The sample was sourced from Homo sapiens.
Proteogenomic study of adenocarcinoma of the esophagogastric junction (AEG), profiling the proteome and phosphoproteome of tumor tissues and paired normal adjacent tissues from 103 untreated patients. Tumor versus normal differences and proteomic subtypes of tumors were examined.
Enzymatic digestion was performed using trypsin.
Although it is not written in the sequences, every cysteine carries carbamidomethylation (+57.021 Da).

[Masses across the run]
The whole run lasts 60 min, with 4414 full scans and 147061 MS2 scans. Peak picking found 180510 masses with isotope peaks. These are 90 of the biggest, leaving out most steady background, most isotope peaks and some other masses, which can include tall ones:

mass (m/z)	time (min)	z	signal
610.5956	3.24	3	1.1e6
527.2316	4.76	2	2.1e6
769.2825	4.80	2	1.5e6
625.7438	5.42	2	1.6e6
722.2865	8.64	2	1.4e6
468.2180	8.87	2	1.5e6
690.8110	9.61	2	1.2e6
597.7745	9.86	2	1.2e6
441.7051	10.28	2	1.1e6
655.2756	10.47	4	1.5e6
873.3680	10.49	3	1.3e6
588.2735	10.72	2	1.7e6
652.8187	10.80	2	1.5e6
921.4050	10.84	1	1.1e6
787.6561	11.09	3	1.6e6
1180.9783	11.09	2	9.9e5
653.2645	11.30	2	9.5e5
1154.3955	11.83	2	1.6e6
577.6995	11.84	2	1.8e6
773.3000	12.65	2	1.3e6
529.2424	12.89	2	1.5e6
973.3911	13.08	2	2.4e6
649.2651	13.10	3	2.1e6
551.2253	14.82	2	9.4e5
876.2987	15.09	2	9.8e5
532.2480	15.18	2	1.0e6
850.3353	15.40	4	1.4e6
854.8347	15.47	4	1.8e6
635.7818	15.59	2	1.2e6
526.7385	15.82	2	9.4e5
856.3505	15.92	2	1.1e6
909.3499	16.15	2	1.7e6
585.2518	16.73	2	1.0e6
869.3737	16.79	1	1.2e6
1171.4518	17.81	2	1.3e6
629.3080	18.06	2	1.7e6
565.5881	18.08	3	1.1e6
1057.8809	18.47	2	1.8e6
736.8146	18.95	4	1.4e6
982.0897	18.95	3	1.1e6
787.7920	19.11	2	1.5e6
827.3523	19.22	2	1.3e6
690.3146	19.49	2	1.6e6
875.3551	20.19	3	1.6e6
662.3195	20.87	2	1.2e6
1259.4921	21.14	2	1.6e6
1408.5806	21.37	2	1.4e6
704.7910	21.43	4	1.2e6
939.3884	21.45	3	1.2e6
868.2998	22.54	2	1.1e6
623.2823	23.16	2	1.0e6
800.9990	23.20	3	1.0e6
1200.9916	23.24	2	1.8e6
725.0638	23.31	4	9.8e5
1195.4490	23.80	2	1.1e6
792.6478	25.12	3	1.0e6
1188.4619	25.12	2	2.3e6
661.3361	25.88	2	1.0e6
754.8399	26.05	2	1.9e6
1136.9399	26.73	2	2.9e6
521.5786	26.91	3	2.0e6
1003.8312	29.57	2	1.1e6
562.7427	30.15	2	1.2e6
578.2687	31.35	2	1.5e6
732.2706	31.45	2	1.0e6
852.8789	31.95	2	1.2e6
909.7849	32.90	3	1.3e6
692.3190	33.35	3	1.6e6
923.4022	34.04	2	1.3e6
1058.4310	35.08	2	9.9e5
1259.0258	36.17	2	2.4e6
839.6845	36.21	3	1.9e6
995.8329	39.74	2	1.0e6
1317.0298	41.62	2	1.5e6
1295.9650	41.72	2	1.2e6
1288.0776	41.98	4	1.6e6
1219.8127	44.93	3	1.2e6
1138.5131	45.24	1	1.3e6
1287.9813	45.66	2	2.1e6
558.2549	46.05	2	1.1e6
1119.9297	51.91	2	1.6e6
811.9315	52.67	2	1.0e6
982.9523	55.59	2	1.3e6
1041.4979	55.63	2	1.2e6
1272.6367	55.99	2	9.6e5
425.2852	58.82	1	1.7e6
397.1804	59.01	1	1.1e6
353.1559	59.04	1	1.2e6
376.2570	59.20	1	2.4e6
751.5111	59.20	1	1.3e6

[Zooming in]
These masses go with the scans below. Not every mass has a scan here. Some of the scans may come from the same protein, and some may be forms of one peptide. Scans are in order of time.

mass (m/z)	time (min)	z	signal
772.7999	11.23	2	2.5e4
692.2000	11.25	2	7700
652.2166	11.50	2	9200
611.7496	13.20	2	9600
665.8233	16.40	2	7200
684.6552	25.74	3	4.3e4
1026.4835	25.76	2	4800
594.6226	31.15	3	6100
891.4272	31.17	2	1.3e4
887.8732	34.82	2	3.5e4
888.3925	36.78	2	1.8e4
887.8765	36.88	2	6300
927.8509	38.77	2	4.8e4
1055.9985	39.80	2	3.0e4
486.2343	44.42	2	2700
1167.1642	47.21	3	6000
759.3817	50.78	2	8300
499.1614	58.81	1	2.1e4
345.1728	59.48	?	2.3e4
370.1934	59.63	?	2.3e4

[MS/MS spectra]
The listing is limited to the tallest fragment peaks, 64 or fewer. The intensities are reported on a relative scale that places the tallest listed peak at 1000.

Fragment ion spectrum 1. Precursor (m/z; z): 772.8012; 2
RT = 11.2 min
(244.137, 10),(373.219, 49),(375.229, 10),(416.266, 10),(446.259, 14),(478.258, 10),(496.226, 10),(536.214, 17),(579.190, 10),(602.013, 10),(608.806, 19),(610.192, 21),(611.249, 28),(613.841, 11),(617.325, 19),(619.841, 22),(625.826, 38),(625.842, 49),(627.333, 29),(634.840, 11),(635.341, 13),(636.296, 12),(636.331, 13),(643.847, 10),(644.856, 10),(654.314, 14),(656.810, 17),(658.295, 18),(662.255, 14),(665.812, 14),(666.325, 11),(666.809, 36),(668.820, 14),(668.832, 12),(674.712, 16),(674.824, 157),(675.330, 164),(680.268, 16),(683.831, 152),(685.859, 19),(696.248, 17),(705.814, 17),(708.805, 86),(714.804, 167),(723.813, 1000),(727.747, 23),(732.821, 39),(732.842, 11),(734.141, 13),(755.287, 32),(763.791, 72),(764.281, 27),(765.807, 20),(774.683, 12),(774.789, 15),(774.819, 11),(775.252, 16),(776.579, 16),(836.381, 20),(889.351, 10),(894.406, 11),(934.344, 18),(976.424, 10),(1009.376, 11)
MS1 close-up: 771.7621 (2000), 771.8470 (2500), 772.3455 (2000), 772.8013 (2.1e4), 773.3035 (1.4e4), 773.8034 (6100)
Fragment annotation: 373.22 -> y_3 +PTR | 611.25 -> y_5 +GT[+79.9663] | 244.14 -> b_2 +RS | 934.34 -> b_7 | 536.21 -> y_4-H2O | 680.27 -> b_6-H3PO4 | 836.38 -> b_7-H3PO4 | 723.81 -> parent-H3PO4²⁺ | 763.79 -> parent-H2O²⁺ | 764.28 -> parent-NH3²⁺
Putative peptide: RSS[+79.9663]LS[+79.9663]SRGT[+79.9663]PTR (confidence 10%) or RSS[+79.9663]LSS[+79.9663]RGT[+79.9663]PTR (confidence 5%) or RS[+79.9663]S[+79.9663]LSSRGT[+79.9663]PTR (confidence 5%) or RSSLS[+79.9663]S[+79.9663]RGT[+79.9663]PTR (confidence 5%)
Source protein: Nuclear pore complex protein Nup133 (NUP133, Q8WUM0), if the peptide is right

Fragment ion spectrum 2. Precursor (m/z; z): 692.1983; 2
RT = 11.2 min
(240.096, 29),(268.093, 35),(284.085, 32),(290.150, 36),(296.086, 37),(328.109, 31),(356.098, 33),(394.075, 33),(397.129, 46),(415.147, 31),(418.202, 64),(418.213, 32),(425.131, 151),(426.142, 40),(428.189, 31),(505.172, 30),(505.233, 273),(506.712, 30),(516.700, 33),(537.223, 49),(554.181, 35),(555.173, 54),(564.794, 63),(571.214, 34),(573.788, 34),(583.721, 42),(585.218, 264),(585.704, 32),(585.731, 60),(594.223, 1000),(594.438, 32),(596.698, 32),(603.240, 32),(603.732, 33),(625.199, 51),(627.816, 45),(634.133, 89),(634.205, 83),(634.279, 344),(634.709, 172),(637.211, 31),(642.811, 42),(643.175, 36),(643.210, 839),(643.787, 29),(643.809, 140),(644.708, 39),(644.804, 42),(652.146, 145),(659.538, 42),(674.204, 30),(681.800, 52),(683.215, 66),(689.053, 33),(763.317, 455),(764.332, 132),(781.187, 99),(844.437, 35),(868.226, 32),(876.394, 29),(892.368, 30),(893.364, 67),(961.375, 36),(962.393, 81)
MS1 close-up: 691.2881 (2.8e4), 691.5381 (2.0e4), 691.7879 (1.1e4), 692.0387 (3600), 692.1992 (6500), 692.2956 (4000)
Fragment annotation: 290.15 -> y_2 +DR | 418.20 -> y_3 +Q | 505.23 -> y_4 +S | 634.28 -> y_5 +E | 763.32 -> y_6 +E | 892.37 -> y_7 +E | 961.38 -> y_8-H3PO4 | 652.15 -> b_5-H3PO4 | 781.19 -> b_6-H3PO4 | 868.23 -> b_7-H3PO4 | 643.21 -> parent-H3PO4²⁺
Putative peptide: [+42.0106]-S[+79.9663]DS[+79.9663]EEESQDR (confidence 99%)
Source protein: Ras-related protein Rab-28 (RAB28, P51157)

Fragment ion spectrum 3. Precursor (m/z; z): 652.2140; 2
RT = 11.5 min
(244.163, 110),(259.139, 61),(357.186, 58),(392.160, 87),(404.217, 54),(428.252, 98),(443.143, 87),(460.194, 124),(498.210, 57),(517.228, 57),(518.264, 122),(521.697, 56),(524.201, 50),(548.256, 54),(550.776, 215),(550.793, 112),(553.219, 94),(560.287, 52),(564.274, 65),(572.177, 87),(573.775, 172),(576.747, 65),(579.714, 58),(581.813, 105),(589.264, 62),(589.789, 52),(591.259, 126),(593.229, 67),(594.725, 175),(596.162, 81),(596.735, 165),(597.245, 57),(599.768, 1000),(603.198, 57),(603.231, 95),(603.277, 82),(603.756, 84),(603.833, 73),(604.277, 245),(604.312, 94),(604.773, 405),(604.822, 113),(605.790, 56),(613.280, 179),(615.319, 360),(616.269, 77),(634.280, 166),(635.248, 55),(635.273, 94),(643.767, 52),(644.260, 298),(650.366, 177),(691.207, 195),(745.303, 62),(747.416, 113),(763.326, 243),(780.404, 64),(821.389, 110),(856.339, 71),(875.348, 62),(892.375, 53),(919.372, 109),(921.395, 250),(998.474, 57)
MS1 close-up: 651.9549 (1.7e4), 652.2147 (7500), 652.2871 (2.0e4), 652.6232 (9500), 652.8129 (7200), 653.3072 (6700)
Compared with scan 2, the neutral mass is about 79.97 Da lighter. Recurring here: that scan's y_5, y_6 and y_7.
Fragment annotation: 634.28 -> y_5 | 763.33 -> y_6 +E | 892.38 -> y_7 +E | 616.27 -> y_5-H2O | 745.30 -> y_6-H2O | 875.35 -> y_7-NH3 | 443.14 -> b_4-H3PO4 | 572.18 -> b_5-H3PO4 | 603.23 -> parent-H3PO4²⁺
Putative peptide: [+42.0106]-SDS[+79.9663]EEESQDR (confidence 55%) or [+42.0106]-S[+79.9663]DSEEESQDR (confidence 35%)
Source protein: Ras-related protein Rab-28 (RAB28, P51157)

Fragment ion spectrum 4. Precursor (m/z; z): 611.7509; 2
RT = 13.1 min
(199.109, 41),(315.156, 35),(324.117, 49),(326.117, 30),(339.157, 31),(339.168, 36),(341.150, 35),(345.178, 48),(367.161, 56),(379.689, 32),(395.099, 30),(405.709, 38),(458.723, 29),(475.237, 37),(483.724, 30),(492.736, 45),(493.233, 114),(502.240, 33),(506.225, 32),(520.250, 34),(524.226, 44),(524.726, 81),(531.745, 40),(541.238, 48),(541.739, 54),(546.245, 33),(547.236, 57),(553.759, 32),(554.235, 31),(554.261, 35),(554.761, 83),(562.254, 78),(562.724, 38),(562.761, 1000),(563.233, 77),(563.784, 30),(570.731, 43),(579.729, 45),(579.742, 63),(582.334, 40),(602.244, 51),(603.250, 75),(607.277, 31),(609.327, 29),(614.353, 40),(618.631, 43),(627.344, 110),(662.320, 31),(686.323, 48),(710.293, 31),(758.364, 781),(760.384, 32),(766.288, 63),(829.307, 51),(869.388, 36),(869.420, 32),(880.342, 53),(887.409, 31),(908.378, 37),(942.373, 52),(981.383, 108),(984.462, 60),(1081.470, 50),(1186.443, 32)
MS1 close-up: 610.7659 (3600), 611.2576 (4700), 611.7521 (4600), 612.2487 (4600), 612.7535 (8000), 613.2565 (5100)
Fragment annotation: 758.36 -> y_8 | 379.69 -> y_8²⁺ | 887.41 -> y_9 +E | 984.46 -> y_10 +P | 492.74 -> y_10²⁺ | 483.72 -> y_10-H2O²⁺ | 367.16 -> b_4-H3PO4 | 562.76 -> parent-H3PO4²⁺
Putative peptide: AS[+79.9663]PEPEGEAAGK (confidence 90%)
Source protein: Interferon regulatory factor 2-binding protein 1 (IRF2BP1, Q8IU81)

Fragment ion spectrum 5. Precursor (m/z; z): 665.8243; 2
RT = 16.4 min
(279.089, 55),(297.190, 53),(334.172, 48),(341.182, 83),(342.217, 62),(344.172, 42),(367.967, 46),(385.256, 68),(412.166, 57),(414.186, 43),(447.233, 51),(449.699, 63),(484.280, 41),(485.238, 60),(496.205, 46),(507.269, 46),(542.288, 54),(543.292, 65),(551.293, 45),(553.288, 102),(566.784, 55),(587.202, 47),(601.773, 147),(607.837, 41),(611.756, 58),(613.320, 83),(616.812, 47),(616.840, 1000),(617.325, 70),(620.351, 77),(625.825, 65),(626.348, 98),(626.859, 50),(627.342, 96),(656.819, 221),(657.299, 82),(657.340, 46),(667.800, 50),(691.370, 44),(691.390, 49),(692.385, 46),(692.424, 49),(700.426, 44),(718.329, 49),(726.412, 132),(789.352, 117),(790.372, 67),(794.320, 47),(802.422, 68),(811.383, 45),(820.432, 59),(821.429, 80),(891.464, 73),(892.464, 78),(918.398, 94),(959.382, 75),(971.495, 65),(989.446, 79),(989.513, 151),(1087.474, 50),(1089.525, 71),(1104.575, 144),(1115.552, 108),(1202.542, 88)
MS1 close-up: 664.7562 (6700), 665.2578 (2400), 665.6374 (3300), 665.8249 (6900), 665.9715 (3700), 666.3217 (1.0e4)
Fragment annotation: 718.33 -> y_6 | 789.35 -> y_7 +A | 918.40 -> y_8 +E | 989.45 -> y_9 +A | 1202.54 -> y_11 +NV | 601.77 -> y_11²⁺ | 342.22 -> b_3 +KNV | 542.29 -> b_5 +AE | 613.32 -> b_6 +A | 726.41 -> b_7 +L | 1087.47 -> b_10 +GHS[+79.9663] | 507.27 -> y_5-H3PO4 | 620.35 -> y_6-H3PO4 | 691.39 -> y_7-H3PO4 | 820.43 -> y_8-H3PO4 | 891.46 -> y_9-H3PO4 | 1104.58 -> y_11-H3PO4 | 989.51 -> b_10-H3PO4 | 616.84 -> parent-H3PO4²⁺ | 656.82 -> parent-H2O²⁺ | 657.30 -> parent-NH3²⁺ | 892.46 -> y_9-H3PO4+i
Putative peptide: KNVAEALGHS[+79.9663]PK (confidence 99%)
Source protein: Interferon regulatory factor 2-binding protein 1 (IRF2BP1, Q8IU81)

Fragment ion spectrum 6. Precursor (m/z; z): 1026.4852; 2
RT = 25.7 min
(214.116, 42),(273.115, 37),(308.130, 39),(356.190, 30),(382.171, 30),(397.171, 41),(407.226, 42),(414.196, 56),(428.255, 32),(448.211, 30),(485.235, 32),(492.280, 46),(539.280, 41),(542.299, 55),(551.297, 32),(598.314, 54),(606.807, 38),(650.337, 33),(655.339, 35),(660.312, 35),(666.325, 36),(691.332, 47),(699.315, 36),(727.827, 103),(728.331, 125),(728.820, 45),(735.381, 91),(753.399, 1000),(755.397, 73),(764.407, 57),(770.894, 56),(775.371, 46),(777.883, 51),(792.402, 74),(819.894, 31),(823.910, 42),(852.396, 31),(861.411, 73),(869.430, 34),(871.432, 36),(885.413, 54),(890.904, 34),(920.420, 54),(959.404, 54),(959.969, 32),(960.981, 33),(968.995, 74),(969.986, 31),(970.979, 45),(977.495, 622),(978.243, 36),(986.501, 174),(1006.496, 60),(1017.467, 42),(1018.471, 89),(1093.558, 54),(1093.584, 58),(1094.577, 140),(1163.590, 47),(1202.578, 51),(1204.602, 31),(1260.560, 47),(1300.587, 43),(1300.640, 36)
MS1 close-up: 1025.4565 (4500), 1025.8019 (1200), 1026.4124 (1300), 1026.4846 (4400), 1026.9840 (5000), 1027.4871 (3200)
Fragment annotation: 428.26 -> y_4 | 542.30 -> y_6 +GG | 753.40 -> y_9 +PGG | 1093.58 -> y_12 +PKD | 1260.56 -> y_13 +S[+79.9663] | 699.32 -> y_14²⁺ +H | 727.83 -> y_15²⁺ +G | 819.89 -> y_17²⁺ +AL | 214.12 -> b_2 +NV | 414.20 -> b_4 +AE | 485.24 -> b_5 +A | 598.31 -> b_6 +L | 655.34 -> b_7 +G | 792.40 -> b_8 +H | 959.40 -> b_9 +S[+79.9663] | 650.34 -> y_14-H3PO4²⁺ | 735.38 -> y_16-H3PO4²⁺ | 770.89 -> y_17-H3PO4²⁺ | 397.17 -> b_4-NH3 | 775.37 -> b_8-NH3 | 861.41 -> b_9-H3PO4 | 977.50 -> parent-H3PO4²⁺ | 1017.47 -> parent-H2O²⁺ | 728.33 -> y_15²⁺+i
Putative peptide: NVAEALGHS[+79.9663]PKDPGGGGGPVR (confidence 99%)
Source protein: Interferon regulatory factor 2-binding protein 1 (IRF2BP1, Q8IU81)

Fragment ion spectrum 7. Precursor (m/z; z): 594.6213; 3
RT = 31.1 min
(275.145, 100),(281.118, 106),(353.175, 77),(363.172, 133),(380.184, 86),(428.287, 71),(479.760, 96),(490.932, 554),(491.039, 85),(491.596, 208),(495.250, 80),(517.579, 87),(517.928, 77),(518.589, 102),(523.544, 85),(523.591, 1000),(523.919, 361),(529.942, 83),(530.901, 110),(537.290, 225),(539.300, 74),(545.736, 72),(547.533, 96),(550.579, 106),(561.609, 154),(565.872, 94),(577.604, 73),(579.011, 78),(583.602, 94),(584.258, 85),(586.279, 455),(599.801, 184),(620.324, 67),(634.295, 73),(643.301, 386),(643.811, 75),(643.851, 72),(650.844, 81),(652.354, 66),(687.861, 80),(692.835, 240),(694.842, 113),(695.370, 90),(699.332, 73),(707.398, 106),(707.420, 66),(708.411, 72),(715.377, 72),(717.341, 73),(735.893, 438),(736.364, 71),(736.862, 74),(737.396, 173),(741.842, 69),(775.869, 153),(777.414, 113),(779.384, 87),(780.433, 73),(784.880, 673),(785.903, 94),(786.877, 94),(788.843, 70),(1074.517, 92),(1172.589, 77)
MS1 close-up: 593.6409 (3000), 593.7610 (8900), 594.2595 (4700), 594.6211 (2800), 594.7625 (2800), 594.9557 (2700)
Fragment annotation: 539.30 -> y_5 | 707.40 -> y_7 +PA | 1074.52 -> y_10 +SIS[+79.9663] | 586.28 -> y_11²⁺ +P | 643.30 -> y_12²⁺ +N | 692.84 -> y_13²⁺ +V | 736.36 -> y_14²⁺ +S | 784.88 -> y_15²⁺ +P | 523.59 -> y_15³⁺ | 537.29 -> y_11-H3PO4²⁺ | 634.30 -> y_12-H2O²⁺ | 643.85 -> y_13-H3PO4²⁺ | 735.89 -> y_15-H3PO4²⁺ | 775.87 -> y_15-H2O²⁺ | 380.18 -> b_4-H2O | 363.17 -> internal-PAHG | 495.25 -> internal-PSVNP | 736.86 -> y_14²⁺+i
Putative peptide: VNPSVNPSIS[+79.9663]PAHGVAR (confidence 85%) or VNPSVNPS[+79.9663]ISPAHGVAR (confidence 10%)
Source protein: Nuclear receptor coactivator 1 (NCOA1, Q15788)

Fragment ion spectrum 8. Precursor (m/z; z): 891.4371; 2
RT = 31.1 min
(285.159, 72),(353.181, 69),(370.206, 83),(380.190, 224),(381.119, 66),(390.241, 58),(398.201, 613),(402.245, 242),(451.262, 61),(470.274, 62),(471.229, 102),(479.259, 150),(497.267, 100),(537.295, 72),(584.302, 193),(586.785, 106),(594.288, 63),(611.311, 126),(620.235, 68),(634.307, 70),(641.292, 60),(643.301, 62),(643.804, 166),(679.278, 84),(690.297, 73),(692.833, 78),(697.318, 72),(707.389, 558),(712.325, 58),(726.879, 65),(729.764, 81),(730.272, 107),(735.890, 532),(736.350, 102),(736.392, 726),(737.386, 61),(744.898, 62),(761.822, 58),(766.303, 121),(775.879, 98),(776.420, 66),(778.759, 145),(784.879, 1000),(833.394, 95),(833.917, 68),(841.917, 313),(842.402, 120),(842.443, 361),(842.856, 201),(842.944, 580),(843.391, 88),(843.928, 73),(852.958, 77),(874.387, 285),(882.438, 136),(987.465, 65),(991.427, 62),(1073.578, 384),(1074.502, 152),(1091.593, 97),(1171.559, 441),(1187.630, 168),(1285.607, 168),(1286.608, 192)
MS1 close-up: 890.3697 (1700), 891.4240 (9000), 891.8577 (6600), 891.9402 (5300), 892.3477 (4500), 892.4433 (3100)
The same neutral mass as scan 7, in a different charge state and at about the same time. Shared peaks include scan 7's y_7, y_10, y_12²⁺, y_13²⁺, y_14²⁺ and y_15²⁺.
Fragment annotation: 402.25 -> y_4 | 707.39 -> y_7 +PAH | 874.39 -> y_8 +S[+79.9663] | 987.47 -> y_9 +I | 1074.50 -> y_10 +S | 1171.56 -> y_11 +P | 1285.61 -> y_12 +N | 643.30 -> y_12²⁺ | 692.83 -> y_13²⁺ +V | 736.35 -> y_14²⁺ +S | 784.88 -> y_15²⁺ +P | 398.20 -> b_4 | 497.27 -> b_5 +V | 611.31 -> b_6 +N | 776.42 -> y_8-H3PO4 | 1073.58 -> y_11-H3PO4 | 537.30 -> y_11-H3PO4²⁺ | 1187.63 -> y_12-H3PO4 | 735.89 -> y_15-H3PO4²⁺ | 775.88 -> y_15-H2O²⁺ | 833.39 -> y_16-NH3²⁺ | 380.19 -> b_4-H2O | 479.26 -> b_5-H2O | 594.29 -> b_6-NH3 | 370.21 -> a_4 | 842.44 -> parent-H3PO4²⁺ | 882.44 -> parent-H2O²⁺ | 736.39 -> y_15-H3PO4²⁺+i | 842.94 -> parent-H3PO4²⁺+i | 1286.61 -> y_12+i
Putative peptide: VNPSVNPSIS[+79.9663]PAHGVAR (confidence 99%)
Source protein: Nuclear receptor coactivator 1 (NCOA1, Q15788)

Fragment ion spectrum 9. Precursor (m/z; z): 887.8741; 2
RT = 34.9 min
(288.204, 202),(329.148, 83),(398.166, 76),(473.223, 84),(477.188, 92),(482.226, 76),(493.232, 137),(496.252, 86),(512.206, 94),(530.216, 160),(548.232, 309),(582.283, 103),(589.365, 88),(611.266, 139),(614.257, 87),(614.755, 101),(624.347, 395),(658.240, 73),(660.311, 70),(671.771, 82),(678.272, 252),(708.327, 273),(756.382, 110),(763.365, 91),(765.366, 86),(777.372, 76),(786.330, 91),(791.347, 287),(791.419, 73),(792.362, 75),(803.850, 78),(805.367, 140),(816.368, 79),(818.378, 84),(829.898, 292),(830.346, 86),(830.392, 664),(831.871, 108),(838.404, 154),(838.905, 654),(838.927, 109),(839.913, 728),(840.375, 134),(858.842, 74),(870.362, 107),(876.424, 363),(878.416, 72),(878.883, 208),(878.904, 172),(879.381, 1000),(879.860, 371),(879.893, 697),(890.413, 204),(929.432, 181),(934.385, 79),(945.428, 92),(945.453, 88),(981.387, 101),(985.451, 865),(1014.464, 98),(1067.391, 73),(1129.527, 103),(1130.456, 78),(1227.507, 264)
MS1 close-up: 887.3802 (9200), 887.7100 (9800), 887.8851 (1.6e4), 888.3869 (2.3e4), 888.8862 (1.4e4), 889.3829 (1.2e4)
Fragment annotation: 496.25 -> y_3 +WYK | 708.33 -> y_5 +PD | 876.42 -> y_7 +PA | 1130.46 -> y_9 +SS[+79.9663] | 1227.51 -> y_10 +P | 614.26 -> y_10²⁺ | 548.23 -> b_6 | 1067.39 -> b_11 | 945.45 -> y_8-H3PO4 | 473.22 -> y_8-H3PO4²⁺ | 1129.53 -> y_10-H3PO4 | 329.15 -> b_4-H2O | 530.22 -> b_6-H2O | 614.76 -> y_10²⁺+i
Putative peptide: ATSSSNPSS[+79.9663]PAPDWYK (confidence 85%) or ATSSSNPS[+79.9663]SPAPDWYK (confidence 5%)
Source protein: Transcriptional regulator ATRX (ATRX, P46100)

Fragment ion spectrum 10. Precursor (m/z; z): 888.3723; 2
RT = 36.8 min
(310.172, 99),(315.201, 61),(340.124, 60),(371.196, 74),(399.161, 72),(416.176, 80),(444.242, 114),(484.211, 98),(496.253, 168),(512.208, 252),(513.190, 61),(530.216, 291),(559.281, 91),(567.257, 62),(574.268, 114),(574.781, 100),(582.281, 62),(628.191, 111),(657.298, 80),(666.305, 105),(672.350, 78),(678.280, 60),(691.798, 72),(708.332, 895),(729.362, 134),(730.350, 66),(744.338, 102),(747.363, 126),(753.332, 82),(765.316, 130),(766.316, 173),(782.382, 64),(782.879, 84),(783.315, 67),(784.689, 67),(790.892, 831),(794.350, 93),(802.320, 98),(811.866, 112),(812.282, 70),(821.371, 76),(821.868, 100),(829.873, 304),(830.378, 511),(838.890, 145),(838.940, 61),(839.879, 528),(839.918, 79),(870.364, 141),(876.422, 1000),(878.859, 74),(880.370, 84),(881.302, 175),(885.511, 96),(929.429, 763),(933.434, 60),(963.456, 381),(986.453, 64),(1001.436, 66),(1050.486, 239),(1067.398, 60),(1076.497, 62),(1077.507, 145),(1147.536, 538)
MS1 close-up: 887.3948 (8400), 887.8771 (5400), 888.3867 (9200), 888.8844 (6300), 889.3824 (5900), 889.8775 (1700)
Fragment annotation: 310.17 -> y_2 +YK | 496.25 -> y_3 +W | 708.33 -> y_5 +PD | 876.42 -> y_7 +PA | 963.46 -> y_8 +S | 1050.49 -> y_9 +S | 1147.54 -> y_10 +P | 574.27 -> y_10²⁺ | 628.19 -> b_6 | 812.28 -> b_8 +PS | 1067.40 -> b_11 +SPA | 416.18 -> b_5-H3PO4 | 530.22 -> b_6-H3PO4 | 881.30 -> b_9-H2O | 878.86 -> parent-H2O²⁺ | 399.16 -> internal-PDW | 567.26 -> internal-PAPDW
Putative peptide: ATSS[+79.9663]SNPSSPAPDWYK at M+1 (confidence 40%) or ATS[+79.9663]SSNPSSPAPDWYK at M+1 (confidence 25%) or ATSSS[+79.9663]NPSSPAPDWYK at M+1 (confidence 20%) or AT[+79.9663]SSSNPSSPAPDWYK at M+1 (confidence 10%)
Source protein: Transcriptional regulator ATRX (ATRX, P46100)

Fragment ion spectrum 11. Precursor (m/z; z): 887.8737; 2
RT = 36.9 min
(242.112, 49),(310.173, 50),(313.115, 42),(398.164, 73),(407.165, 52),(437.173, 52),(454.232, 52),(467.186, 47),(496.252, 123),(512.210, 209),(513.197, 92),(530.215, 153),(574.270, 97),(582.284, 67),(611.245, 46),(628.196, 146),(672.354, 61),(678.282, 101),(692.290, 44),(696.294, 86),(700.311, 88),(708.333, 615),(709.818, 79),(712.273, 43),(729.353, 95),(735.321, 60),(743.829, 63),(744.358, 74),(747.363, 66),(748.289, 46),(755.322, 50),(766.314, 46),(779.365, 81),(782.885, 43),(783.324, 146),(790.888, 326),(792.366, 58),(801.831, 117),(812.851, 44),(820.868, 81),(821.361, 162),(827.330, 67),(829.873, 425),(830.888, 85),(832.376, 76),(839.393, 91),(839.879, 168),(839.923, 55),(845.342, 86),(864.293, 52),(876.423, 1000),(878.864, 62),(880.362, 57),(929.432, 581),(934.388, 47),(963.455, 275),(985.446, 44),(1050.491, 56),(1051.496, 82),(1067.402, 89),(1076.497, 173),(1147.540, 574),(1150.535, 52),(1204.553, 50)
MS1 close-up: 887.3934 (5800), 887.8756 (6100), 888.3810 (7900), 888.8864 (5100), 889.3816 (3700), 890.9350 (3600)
Fragment annotation: 310.17 -> y_2 +YK | 496.25 -> y_3 +W | 708.33 -> y_5 +PD | 779.37 -> y_6 +A | 876.42 -> y_7 +P | 963.46 -> y_8 +S | 1050.49 -> y_9 +S | 1147.54 -> y_10 +P | 574.27 -> y_10²⁺ | 801.83 -> y_14²⁺ | 628.20 -> b_6 | 1067.40 -> b_11 | 242.11 -> b_3-H2O | 530.22 -> b_6-H3PO4 | 878.86 -> parent-H2O²⁺
Putative peptide: ATSS[+79.9663]SNPSSPAPDWYK (confidence 40%) or ATSSS[+79.9663]NPSSPAPDWYK (confidence 30%) or ATS[+79.9663]SSNPSSPAPDWYK (confidence 25%) or AT[+79.9663]SSSNPSSPAPDWYK (confidence 5%)
Source protein: Transcriptional regulator ATRX (ATRX, P46100)

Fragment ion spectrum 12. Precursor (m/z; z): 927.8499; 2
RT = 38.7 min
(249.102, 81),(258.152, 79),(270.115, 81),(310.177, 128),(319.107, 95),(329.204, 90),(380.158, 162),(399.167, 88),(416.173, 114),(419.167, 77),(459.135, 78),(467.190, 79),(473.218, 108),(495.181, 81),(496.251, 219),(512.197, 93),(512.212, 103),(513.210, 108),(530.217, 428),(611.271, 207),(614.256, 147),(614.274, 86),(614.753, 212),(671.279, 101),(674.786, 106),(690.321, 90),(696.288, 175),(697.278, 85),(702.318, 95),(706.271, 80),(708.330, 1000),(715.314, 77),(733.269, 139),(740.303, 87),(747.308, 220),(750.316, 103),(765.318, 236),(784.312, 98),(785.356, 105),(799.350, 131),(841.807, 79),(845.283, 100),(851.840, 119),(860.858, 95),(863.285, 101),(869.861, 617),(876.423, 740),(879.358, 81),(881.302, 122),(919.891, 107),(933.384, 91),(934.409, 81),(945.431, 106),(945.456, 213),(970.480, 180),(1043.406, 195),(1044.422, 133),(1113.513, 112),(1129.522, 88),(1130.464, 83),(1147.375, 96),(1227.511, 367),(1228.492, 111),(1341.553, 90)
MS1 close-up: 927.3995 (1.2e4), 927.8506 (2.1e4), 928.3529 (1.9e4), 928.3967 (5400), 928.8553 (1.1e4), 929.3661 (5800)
Relative to scan 9, the neutral mass is about 79.95 Da heavier. Shared peaks include that scan's y_3, y_5, y_7, y_9, y_10 and y_10²⁺.
Fragment annotation: 310.18 -> y_2 +YK | 496.25 -> y_3 +W | 611.27 -> y_4 +D | 708.33 -> y_5 +P | 876.42 -> y_7 +PA | 1043.41 -> y_8 +S[+79.9663] | 1130.46 -> y_9 +S | 1227.51 -> y_10 +P | 614.26 -> y_10²⁺ | 1341.55 -> y_11 +N | 671.28 -> y_11²⁺ | 841.81 -> y_14²⁺ +SS[+79.9663]S | 1147.38 -> b_11 | 690.32 -> y_5-H2O | 945.46 -> y_8-H3PO4 | 473.22 -> y_8-H3PO4²⁺ | 513.21 -> y_8-H2O²⁺ | 1129.52 -> y_10-H3PO4 | 706.27 -> y_12-NH3²⁺ | 416.17 -> b_5-H3PO4 | 530.22 -> b_6-H3PO4 | 881.30 -> b_9-H3PO4 | 399.17 -> internal-PDW | 614.75 -> y_10²⁺+i
Putative peptide: ATSS[+79.9663]SNPSS[+79.9663]PAPDWYK (confidence 50%) or ATS[+79.9663]SSNPSS[+79.9663]PAPDWYK (confidence 20%) or ATSSS[+79.9663]NPSS[+79.9663]PAPDWYK (confidence 15%) or AT[+79.9663]SSSNPSS[+79.9663]PAPDWYK (confidence 5%)
Source protein: Transcriptional regulator ATRX (ATRX, P46100)

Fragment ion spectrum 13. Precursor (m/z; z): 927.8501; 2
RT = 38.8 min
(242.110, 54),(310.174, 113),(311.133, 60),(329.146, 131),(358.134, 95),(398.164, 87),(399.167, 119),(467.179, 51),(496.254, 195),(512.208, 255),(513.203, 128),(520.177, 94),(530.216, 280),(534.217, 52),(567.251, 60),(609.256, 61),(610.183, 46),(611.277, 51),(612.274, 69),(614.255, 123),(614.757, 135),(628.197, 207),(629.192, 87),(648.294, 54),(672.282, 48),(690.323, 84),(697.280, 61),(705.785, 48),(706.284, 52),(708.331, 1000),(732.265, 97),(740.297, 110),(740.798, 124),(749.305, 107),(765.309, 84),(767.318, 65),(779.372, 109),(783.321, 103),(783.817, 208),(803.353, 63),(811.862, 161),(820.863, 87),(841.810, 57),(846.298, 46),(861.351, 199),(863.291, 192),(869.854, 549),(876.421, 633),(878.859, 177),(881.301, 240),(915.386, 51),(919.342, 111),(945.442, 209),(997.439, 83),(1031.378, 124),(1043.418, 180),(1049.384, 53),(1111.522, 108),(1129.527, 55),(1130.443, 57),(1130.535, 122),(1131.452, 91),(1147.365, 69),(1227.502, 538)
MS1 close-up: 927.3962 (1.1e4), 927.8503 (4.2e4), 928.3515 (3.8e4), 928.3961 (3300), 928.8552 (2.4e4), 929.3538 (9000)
Fragment annotation: 310.17 -> y_2 +YK | 496.25 -> y_3 +W | 611.28 -> y_4 +D | 708.33 -> y_5 +P | 779.37 -> y_6 +A | 876.42 -> y_7 +P | 1043.42 -> y_8 +S[+79.9663] | 1130.44 -> y_9 +S | 1227.50 -> y_10 +P | 614.26 -> y_10²⁺ | 841.81 -> y_14²⁺ | 628.20 -> b_6 | 1147.37 -> b_11 | 690.32 -> y_5-H2O | 945.44 -> y_8-H3PO4 | 513.20 -> y_8-H2O²⁺ | 1129.53 -> y_10-H3PO4 | 705.79 -> y_12-H2O²⁺ | 706.28 -> y_12-NH3²⁺ | 749.31 -> y_13-H3PO4²⁺ | 242.11 -> b_3-H2O | 329.15 -> b_4-H3PO4 | 530.22 -> b_6-H3PO4 | 610.18 -> b_6-H2O | 881.30 -> b_9-H3PO4 | 1049.38 -> b_11-H3PO4 | 878.86 -> parent-H3PO4²⁺ | 919.34 -> parent-NH3²⁺ | 399.17 -> internal-PDW | 520.18 -> internal-PSS[+79.9663]PA | 567.25 -> internal-PAPDW | 614.76 -> y_10²⁺+i
Putative peptide: ATSS[+79.9663]SNPSS[+79.9663]PAPDWYK (confidence 45%) or ATSSS[+79.9663]NPSS[+79.9663]PAPDWYK (confidence 40%) or ATS[+79.9663]SSNPSS[+79.9663]PAPDWYK (confidence 10%)
Source protein: Transcriptional regulator ATRX (ATRX, P46100)

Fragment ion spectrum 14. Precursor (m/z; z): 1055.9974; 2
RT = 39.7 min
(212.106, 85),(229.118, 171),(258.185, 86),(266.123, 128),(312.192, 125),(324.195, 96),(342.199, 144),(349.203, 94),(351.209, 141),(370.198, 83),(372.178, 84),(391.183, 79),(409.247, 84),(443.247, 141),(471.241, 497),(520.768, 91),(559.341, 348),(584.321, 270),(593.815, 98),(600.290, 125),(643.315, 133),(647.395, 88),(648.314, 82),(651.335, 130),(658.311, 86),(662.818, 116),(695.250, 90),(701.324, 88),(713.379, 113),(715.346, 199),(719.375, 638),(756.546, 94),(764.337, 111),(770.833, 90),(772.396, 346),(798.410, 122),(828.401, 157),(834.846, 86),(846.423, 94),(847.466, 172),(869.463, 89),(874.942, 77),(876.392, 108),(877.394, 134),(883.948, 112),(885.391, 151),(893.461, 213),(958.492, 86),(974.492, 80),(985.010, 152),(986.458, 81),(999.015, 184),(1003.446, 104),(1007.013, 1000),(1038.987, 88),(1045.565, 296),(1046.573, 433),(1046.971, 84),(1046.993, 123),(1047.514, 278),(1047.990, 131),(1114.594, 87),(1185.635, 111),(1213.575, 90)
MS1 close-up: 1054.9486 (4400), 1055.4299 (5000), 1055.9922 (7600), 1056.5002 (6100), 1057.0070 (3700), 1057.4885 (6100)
Fragment annotation: 349.20 -> y_3 +TTK | 559.34 -> y_5 +PI | 719.38 -> y_6 +C | 847.47 -> y_7 +K | 1045.57 -> y_9 +PT | 764.34 -> y_13²⁺ | 885.39 -> y_15²⁺ +EI | 229.12 -> b_2 +EV | 342.20 -> b_3 +I | 471.24 -> b_4 +E | 584.32 -> b_5 +I | 713.38 -> b_6 +E | 828.40 -> b_7 +D | 1114.59 -> y_10-H3PO4 | 1185.64 -> y_11-H3PO4 | 715.35 -> y_13-H3PO4²⁺ | 876.39 -> y_15-H2O²⁺ | 324.20 -> b_3-H2O | 443.25 -> a_4 | 1007.01 -> parent-H3PO4²⁺ | 1046.99 -> parent-H2O²⁺ | 312.19 -> internal-PIT
Putative peptide: EVIEIEDAS[+79.9663]PTKCPITTK (confidence 98%)
Source protein: Transcriptional regulator ATRX (ATRX, P46100)

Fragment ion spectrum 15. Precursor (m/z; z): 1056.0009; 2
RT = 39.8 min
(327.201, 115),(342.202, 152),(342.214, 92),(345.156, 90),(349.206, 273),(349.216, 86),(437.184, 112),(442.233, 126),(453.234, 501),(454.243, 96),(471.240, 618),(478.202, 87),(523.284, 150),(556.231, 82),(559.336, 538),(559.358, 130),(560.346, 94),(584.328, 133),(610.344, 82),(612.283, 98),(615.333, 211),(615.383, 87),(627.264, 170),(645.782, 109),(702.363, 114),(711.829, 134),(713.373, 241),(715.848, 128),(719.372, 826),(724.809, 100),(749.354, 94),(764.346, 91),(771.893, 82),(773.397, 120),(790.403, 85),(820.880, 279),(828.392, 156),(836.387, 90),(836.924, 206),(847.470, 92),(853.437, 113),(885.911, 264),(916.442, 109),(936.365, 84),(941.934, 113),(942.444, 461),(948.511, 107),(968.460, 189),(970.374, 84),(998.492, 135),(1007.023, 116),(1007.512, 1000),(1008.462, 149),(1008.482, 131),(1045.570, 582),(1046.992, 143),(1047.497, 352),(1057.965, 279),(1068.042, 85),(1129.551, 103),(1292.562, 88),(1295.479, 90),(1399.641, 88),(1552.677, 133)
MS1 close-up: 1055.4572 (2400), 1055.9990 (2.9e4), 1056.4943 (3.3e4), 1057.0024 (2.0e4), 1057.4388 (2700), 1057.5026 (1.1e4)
The same precursor as scan 14 and at about the same time. Shared peaks include that scan's b_6, b_7, y_3, y_5, y_6, y_7, y_9 and y_13²⁺.
Fragment annotation: 349.21 -> y_3 +TTK | 559.34 -> y_5 +PI | 719.37 -> y_6 +C | 847.47 -> y_7 +K | 948.51 -> y_8 +T | 1045.57 -> y_9 +P | 523.28 -> y_9²⁺ | 764.35 -> y_13²⁺ | 820.88 -> y_14²⁺ +I | 941.93 -> y_16²⁺ +IE | 342.20 -> b_3 +EVI | 471.24 -> b_4 +E | 584.33 -> b_5 +I | 713.37 -> b_6 +E | 828.39 -> b_7 +D | 1552.68 -> b_13 | 702.36 -> y_6-NH3 | 771.89 -> y_14-H3PO4²⁺ | 453.23 -> b_4-H2O | 968.46 -> b_9-H3PO4 | 1007.02 -> parent-H3PO4²⁺ | 1046.99 -> parent-H2O²⁺ | 1047.50 -> parent-NH3²⁺ | 327.20 -> internal-PTK
Putative peptide: EVIEIEDAS[+79.9663]PTKCPITTK (confidence 99%)
Source protein: Transcriptional regulator ATRX (ATRX, P46100)

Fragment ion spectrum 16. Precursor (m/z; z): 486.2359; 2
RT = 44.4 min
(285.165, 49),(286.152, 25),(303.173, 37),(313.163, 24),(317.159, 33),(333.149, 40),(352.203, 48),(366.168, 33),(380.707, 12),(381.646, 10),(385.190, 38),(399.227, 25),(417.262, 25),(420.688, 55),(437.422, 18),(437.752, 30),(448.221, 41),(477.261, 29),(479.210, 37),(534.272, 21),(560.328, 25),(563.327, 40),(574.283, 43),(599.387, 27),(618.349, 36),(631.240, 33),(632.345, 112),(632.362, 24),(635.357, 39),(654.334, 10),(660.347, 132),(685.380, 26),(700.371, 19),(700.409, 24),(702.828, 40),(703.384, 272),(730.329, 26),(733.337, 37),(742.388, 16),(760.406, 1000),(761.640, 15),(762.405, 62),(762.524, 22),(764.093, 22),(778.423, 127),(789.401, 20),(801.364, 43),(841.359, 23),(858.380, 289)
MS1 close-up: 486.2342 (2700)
Fragment annotation: 303.17 -> y_2 +QR | 563.33 -> y_4 +FL | 730.33 -> y_5 +S[+79.9663] | 801.36 -> y_6 +A | 858.38 -> y_7 +G | 285.17 -> y_2-H2O | 286.15 -> y_2-NH3 | 399.23 -> y_3-NH3 | 632.35 -> y_5-H3PO4 | 703.38 -> y_6-H3PO4 | 352.20 -> y_6-H3PO4²⁺ | 760.41 -> y_7-H3PO4 | 841.36 -> y_7-NH3 | 380.71 -> y_7-H3PO4²⁺ | 420.69 -> y_7-H2O²⁺
Putative peptide: IGAS[+79.9663]FLQR (confidence 99%)
Source protein: Aspartate aminotransferase, mitochondrial (GOT2, P00505)

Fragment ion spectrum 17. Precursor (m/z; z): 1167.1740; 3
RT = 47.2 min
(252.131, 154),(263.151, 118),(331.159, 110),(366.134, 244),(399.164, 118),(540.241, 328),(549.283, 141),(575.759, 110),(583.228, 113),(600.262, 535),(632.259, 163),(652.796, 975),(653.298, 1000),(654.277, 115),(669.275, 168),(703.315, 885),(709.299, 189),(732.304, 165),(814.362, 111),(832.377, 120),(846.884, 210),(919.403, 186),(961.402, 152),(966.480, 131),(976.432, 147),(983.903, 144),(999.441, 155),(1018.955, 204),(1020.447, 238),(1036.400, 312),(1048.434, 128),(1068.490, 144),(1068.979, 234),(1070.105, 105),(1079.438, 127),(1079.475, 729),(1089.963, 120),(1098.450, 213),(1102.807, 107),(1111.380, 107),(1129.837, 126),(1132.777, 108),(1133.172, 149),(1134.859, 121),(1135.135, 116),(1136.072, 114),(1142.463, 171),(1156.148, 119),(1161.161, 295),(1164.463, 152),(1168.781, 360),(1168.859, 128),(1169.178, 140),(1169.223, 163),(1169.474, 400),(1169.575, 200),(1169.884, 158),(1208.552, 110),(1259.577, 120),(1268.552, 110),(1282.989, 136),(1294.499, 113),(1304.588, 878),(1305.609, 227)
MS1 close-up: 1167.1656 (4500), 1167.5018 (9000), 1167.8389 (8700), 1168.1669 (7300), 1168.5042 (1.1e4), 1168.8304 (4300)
Fragment annotation: 549.28 -> y_4 | 709.30 -> y_5 +C | 1079.48 -> y_8 +PLC | 540.24 -> y_8²⁺ | 575.76 -> y_9²⁺ +A | 1304.59 -> y_11 +PG | 652.80 -> y_11²⁺ | 703.32 -> y_12²⁺ +T | 1018.96 -> y_21²⁺ | 1068.49 -> y_22²⁺ +V | 600.26 -> b_6 | 1036.40 -> b_10 | 1164.46 -> b_12 +GA | 1259.58 -> y_27-NH3²⁺ | 583.23 -> b_6-NH3 | 669.28 -> b_7-H3PO4 | 1161.16 -> parent-H2O³⁺ | 331.16 -> internal-TGAT | 653.30 -> y_11²⁺+i
Putative peptide: NGEAEVS[+79.9663]PTAGAEAVSGGGSGTGATPGAPLCCTLCR (confidence 85%)
Source protein: Interferon regulatory factor 2-binding protein 1 (IRF2BP1, Q8IU81)

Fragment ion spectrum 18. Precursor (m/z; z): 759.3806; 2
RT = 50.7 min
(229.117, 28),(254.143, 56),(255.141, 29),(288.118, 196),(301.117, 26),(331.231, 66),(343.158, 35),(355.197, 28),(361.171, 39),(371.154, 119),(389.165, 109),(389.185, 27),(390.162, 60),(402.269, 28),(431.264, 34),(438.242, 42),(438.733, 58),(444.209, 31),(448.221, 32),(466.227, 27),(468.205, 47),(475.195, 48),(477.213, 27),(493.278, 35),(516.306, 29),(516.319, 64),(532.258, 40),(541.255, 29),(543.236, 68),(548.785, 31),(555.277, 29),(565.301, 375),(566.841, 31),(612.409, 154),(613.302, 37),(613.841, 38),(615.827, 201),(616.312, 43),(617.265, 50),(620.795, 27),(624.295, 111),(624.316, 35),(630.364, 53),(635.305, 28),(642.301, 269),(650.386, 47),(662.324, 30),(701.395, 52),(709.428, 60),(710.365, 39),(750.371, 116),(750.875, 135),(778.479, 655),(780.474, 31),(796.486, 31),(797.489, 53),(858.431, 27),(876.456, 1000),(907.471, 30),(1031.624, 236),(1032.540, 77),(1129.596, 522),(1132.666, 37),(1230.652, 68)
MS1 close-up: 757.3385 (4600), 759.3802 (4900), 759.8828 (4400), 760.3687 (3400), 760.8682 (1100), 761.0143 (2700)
Fragment annotation: 331.23 -> y_3 +ALK | 402.27 -> y_4 +A | 612.41 -> y_6 +PI | 876.46 -> y_8 +PS[+79.9663] | 438.73 -> y_8²⁺ | 1032.54 -> y_10 +GV | 1129.60 -> y_11 +P | 565.30 -> y_11²⁺ | 1230.65 -> y_12 +T | 615.83 -> y_12²⁺ | 288.12 -> b_3 +SAE | 389.17 -> b_4 +T | 543.24 -> b_6 +PG | 642.30 -> b_7 +V | 778.48 -> y_8-H3PO4 | 1031.62 -> y_11-H3PO4 | 516.32 -> y_11-H3PO4²⁺ | 1132.67 -> y_12-H3PO4 | 566.84 -> y_12-H3PO4²⁺ | 371.15 -> b_4-H2O | 468.21 -> b_5-H2O | 624.30 -> b_7-H2O | 361.17 -> a_4 | 750.37 -> parent-H2O²⁺ | 750.88 -> parent-NH3²⁺ | 355.20 -> internal-TPGV | 475.20 -> internal-PS[+79.9663]PI | 617.27 -> internal-PS[+79.9663]PIAA
Putative peptide: SAETPGVPS[+79.9663]PIAALK (confidence 99%)
Source protein: Interferon regulatory factor 2-binding protein 1 (IRF2BP1, Q8IU81)

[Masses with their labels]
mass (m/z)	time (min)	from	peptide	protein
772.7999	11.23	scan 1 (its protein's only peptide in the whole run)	RSS[+79.9663]LS[+79.9663]SRGT[+79.9663]PTR (only a guess)	NUP133, if the peptide is right (rests on one peptide)
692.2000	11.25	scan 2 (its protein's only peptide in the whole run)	[+42.0106]-S[+79.9663]DS[+79.9663]EEESQDR	RAB28 (rests on one peptide)
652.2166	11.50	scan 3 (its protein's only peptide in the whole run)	[+42.0106]-SDS[+79.9663]EEESQDR (site uncertain)	RAB28 (rests on one peptide)
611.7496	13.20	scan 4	AS[+79.9663]PEPEGEAAGK	IRF2BP1
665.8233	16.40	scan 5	KNVAEALGHS[+79.9663]PK	IRF2BP1
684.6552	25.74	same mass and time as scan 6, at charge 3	NVAEALGHS[+79.9663]PKDPGGGGGPVR	IRF2BP1
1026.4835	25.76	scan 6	NVAEALGHS[+79.9663]PKDPGGGGGPVR	IRF2BP1
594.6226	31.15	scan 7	VNPSVNPSIS[+79.9663]PAHGVAR (site uncertain)	NCOA1
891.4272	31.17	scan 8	VNPSVNPSIS[+79.9663]PAHGVAR	NCOA1
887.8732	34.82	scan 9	ATSSSNPSS[+79.9663]PAPDWYK (site uncertain)	ATRX
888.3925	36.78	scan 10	ATSS[+79.9663]SNPSSPAPDWYK at M+1 (site uncertain)	ATRX
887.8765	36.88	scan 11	ATSS[+79.9663]SNPSSPAPDWYK (site uncertain)	ATRX
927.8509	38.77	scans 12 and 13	ATSS[+79.9663]SNPSS[+79.9663]PAPDWYK (site uncertain)	ATRX
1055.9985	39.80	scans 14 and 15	EVIEIEDAS[+79.9663]PTKCPITTK	ATRX
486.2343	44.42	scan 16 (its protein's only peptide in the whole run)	IGAS[+79.9663]FLQR	GOT2 (rests on one peptide)
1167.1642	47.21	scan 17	NGEAEVS[+79.9663]PTAGAEAVSGGGSGTGATPGAPLCCTLCR	IRF2BP1
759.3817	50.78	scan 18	SAETPGVPS[+79.9663]PIAALK	IRF2BP1
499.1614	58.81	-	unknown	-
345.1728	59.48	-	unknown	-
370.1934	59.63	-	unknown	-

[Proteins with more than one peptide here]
- Scans 4, 5, 6, 17 and 18: 5 peptides of Interferon regulatory factor 2-binding protein 1 (IRF2BP1, Q8IU81). These scans cover residues 383-394, 413-448 and 472-507 of its 584 residues.
- Scans 9, 10, 11, 12, 13, 14 and 15: 2 peptides of Transcriptional regulator ATRX (ATRX, P46100). These scans cover residues 1519-1536 and 1988-2003 of its 2492 residues.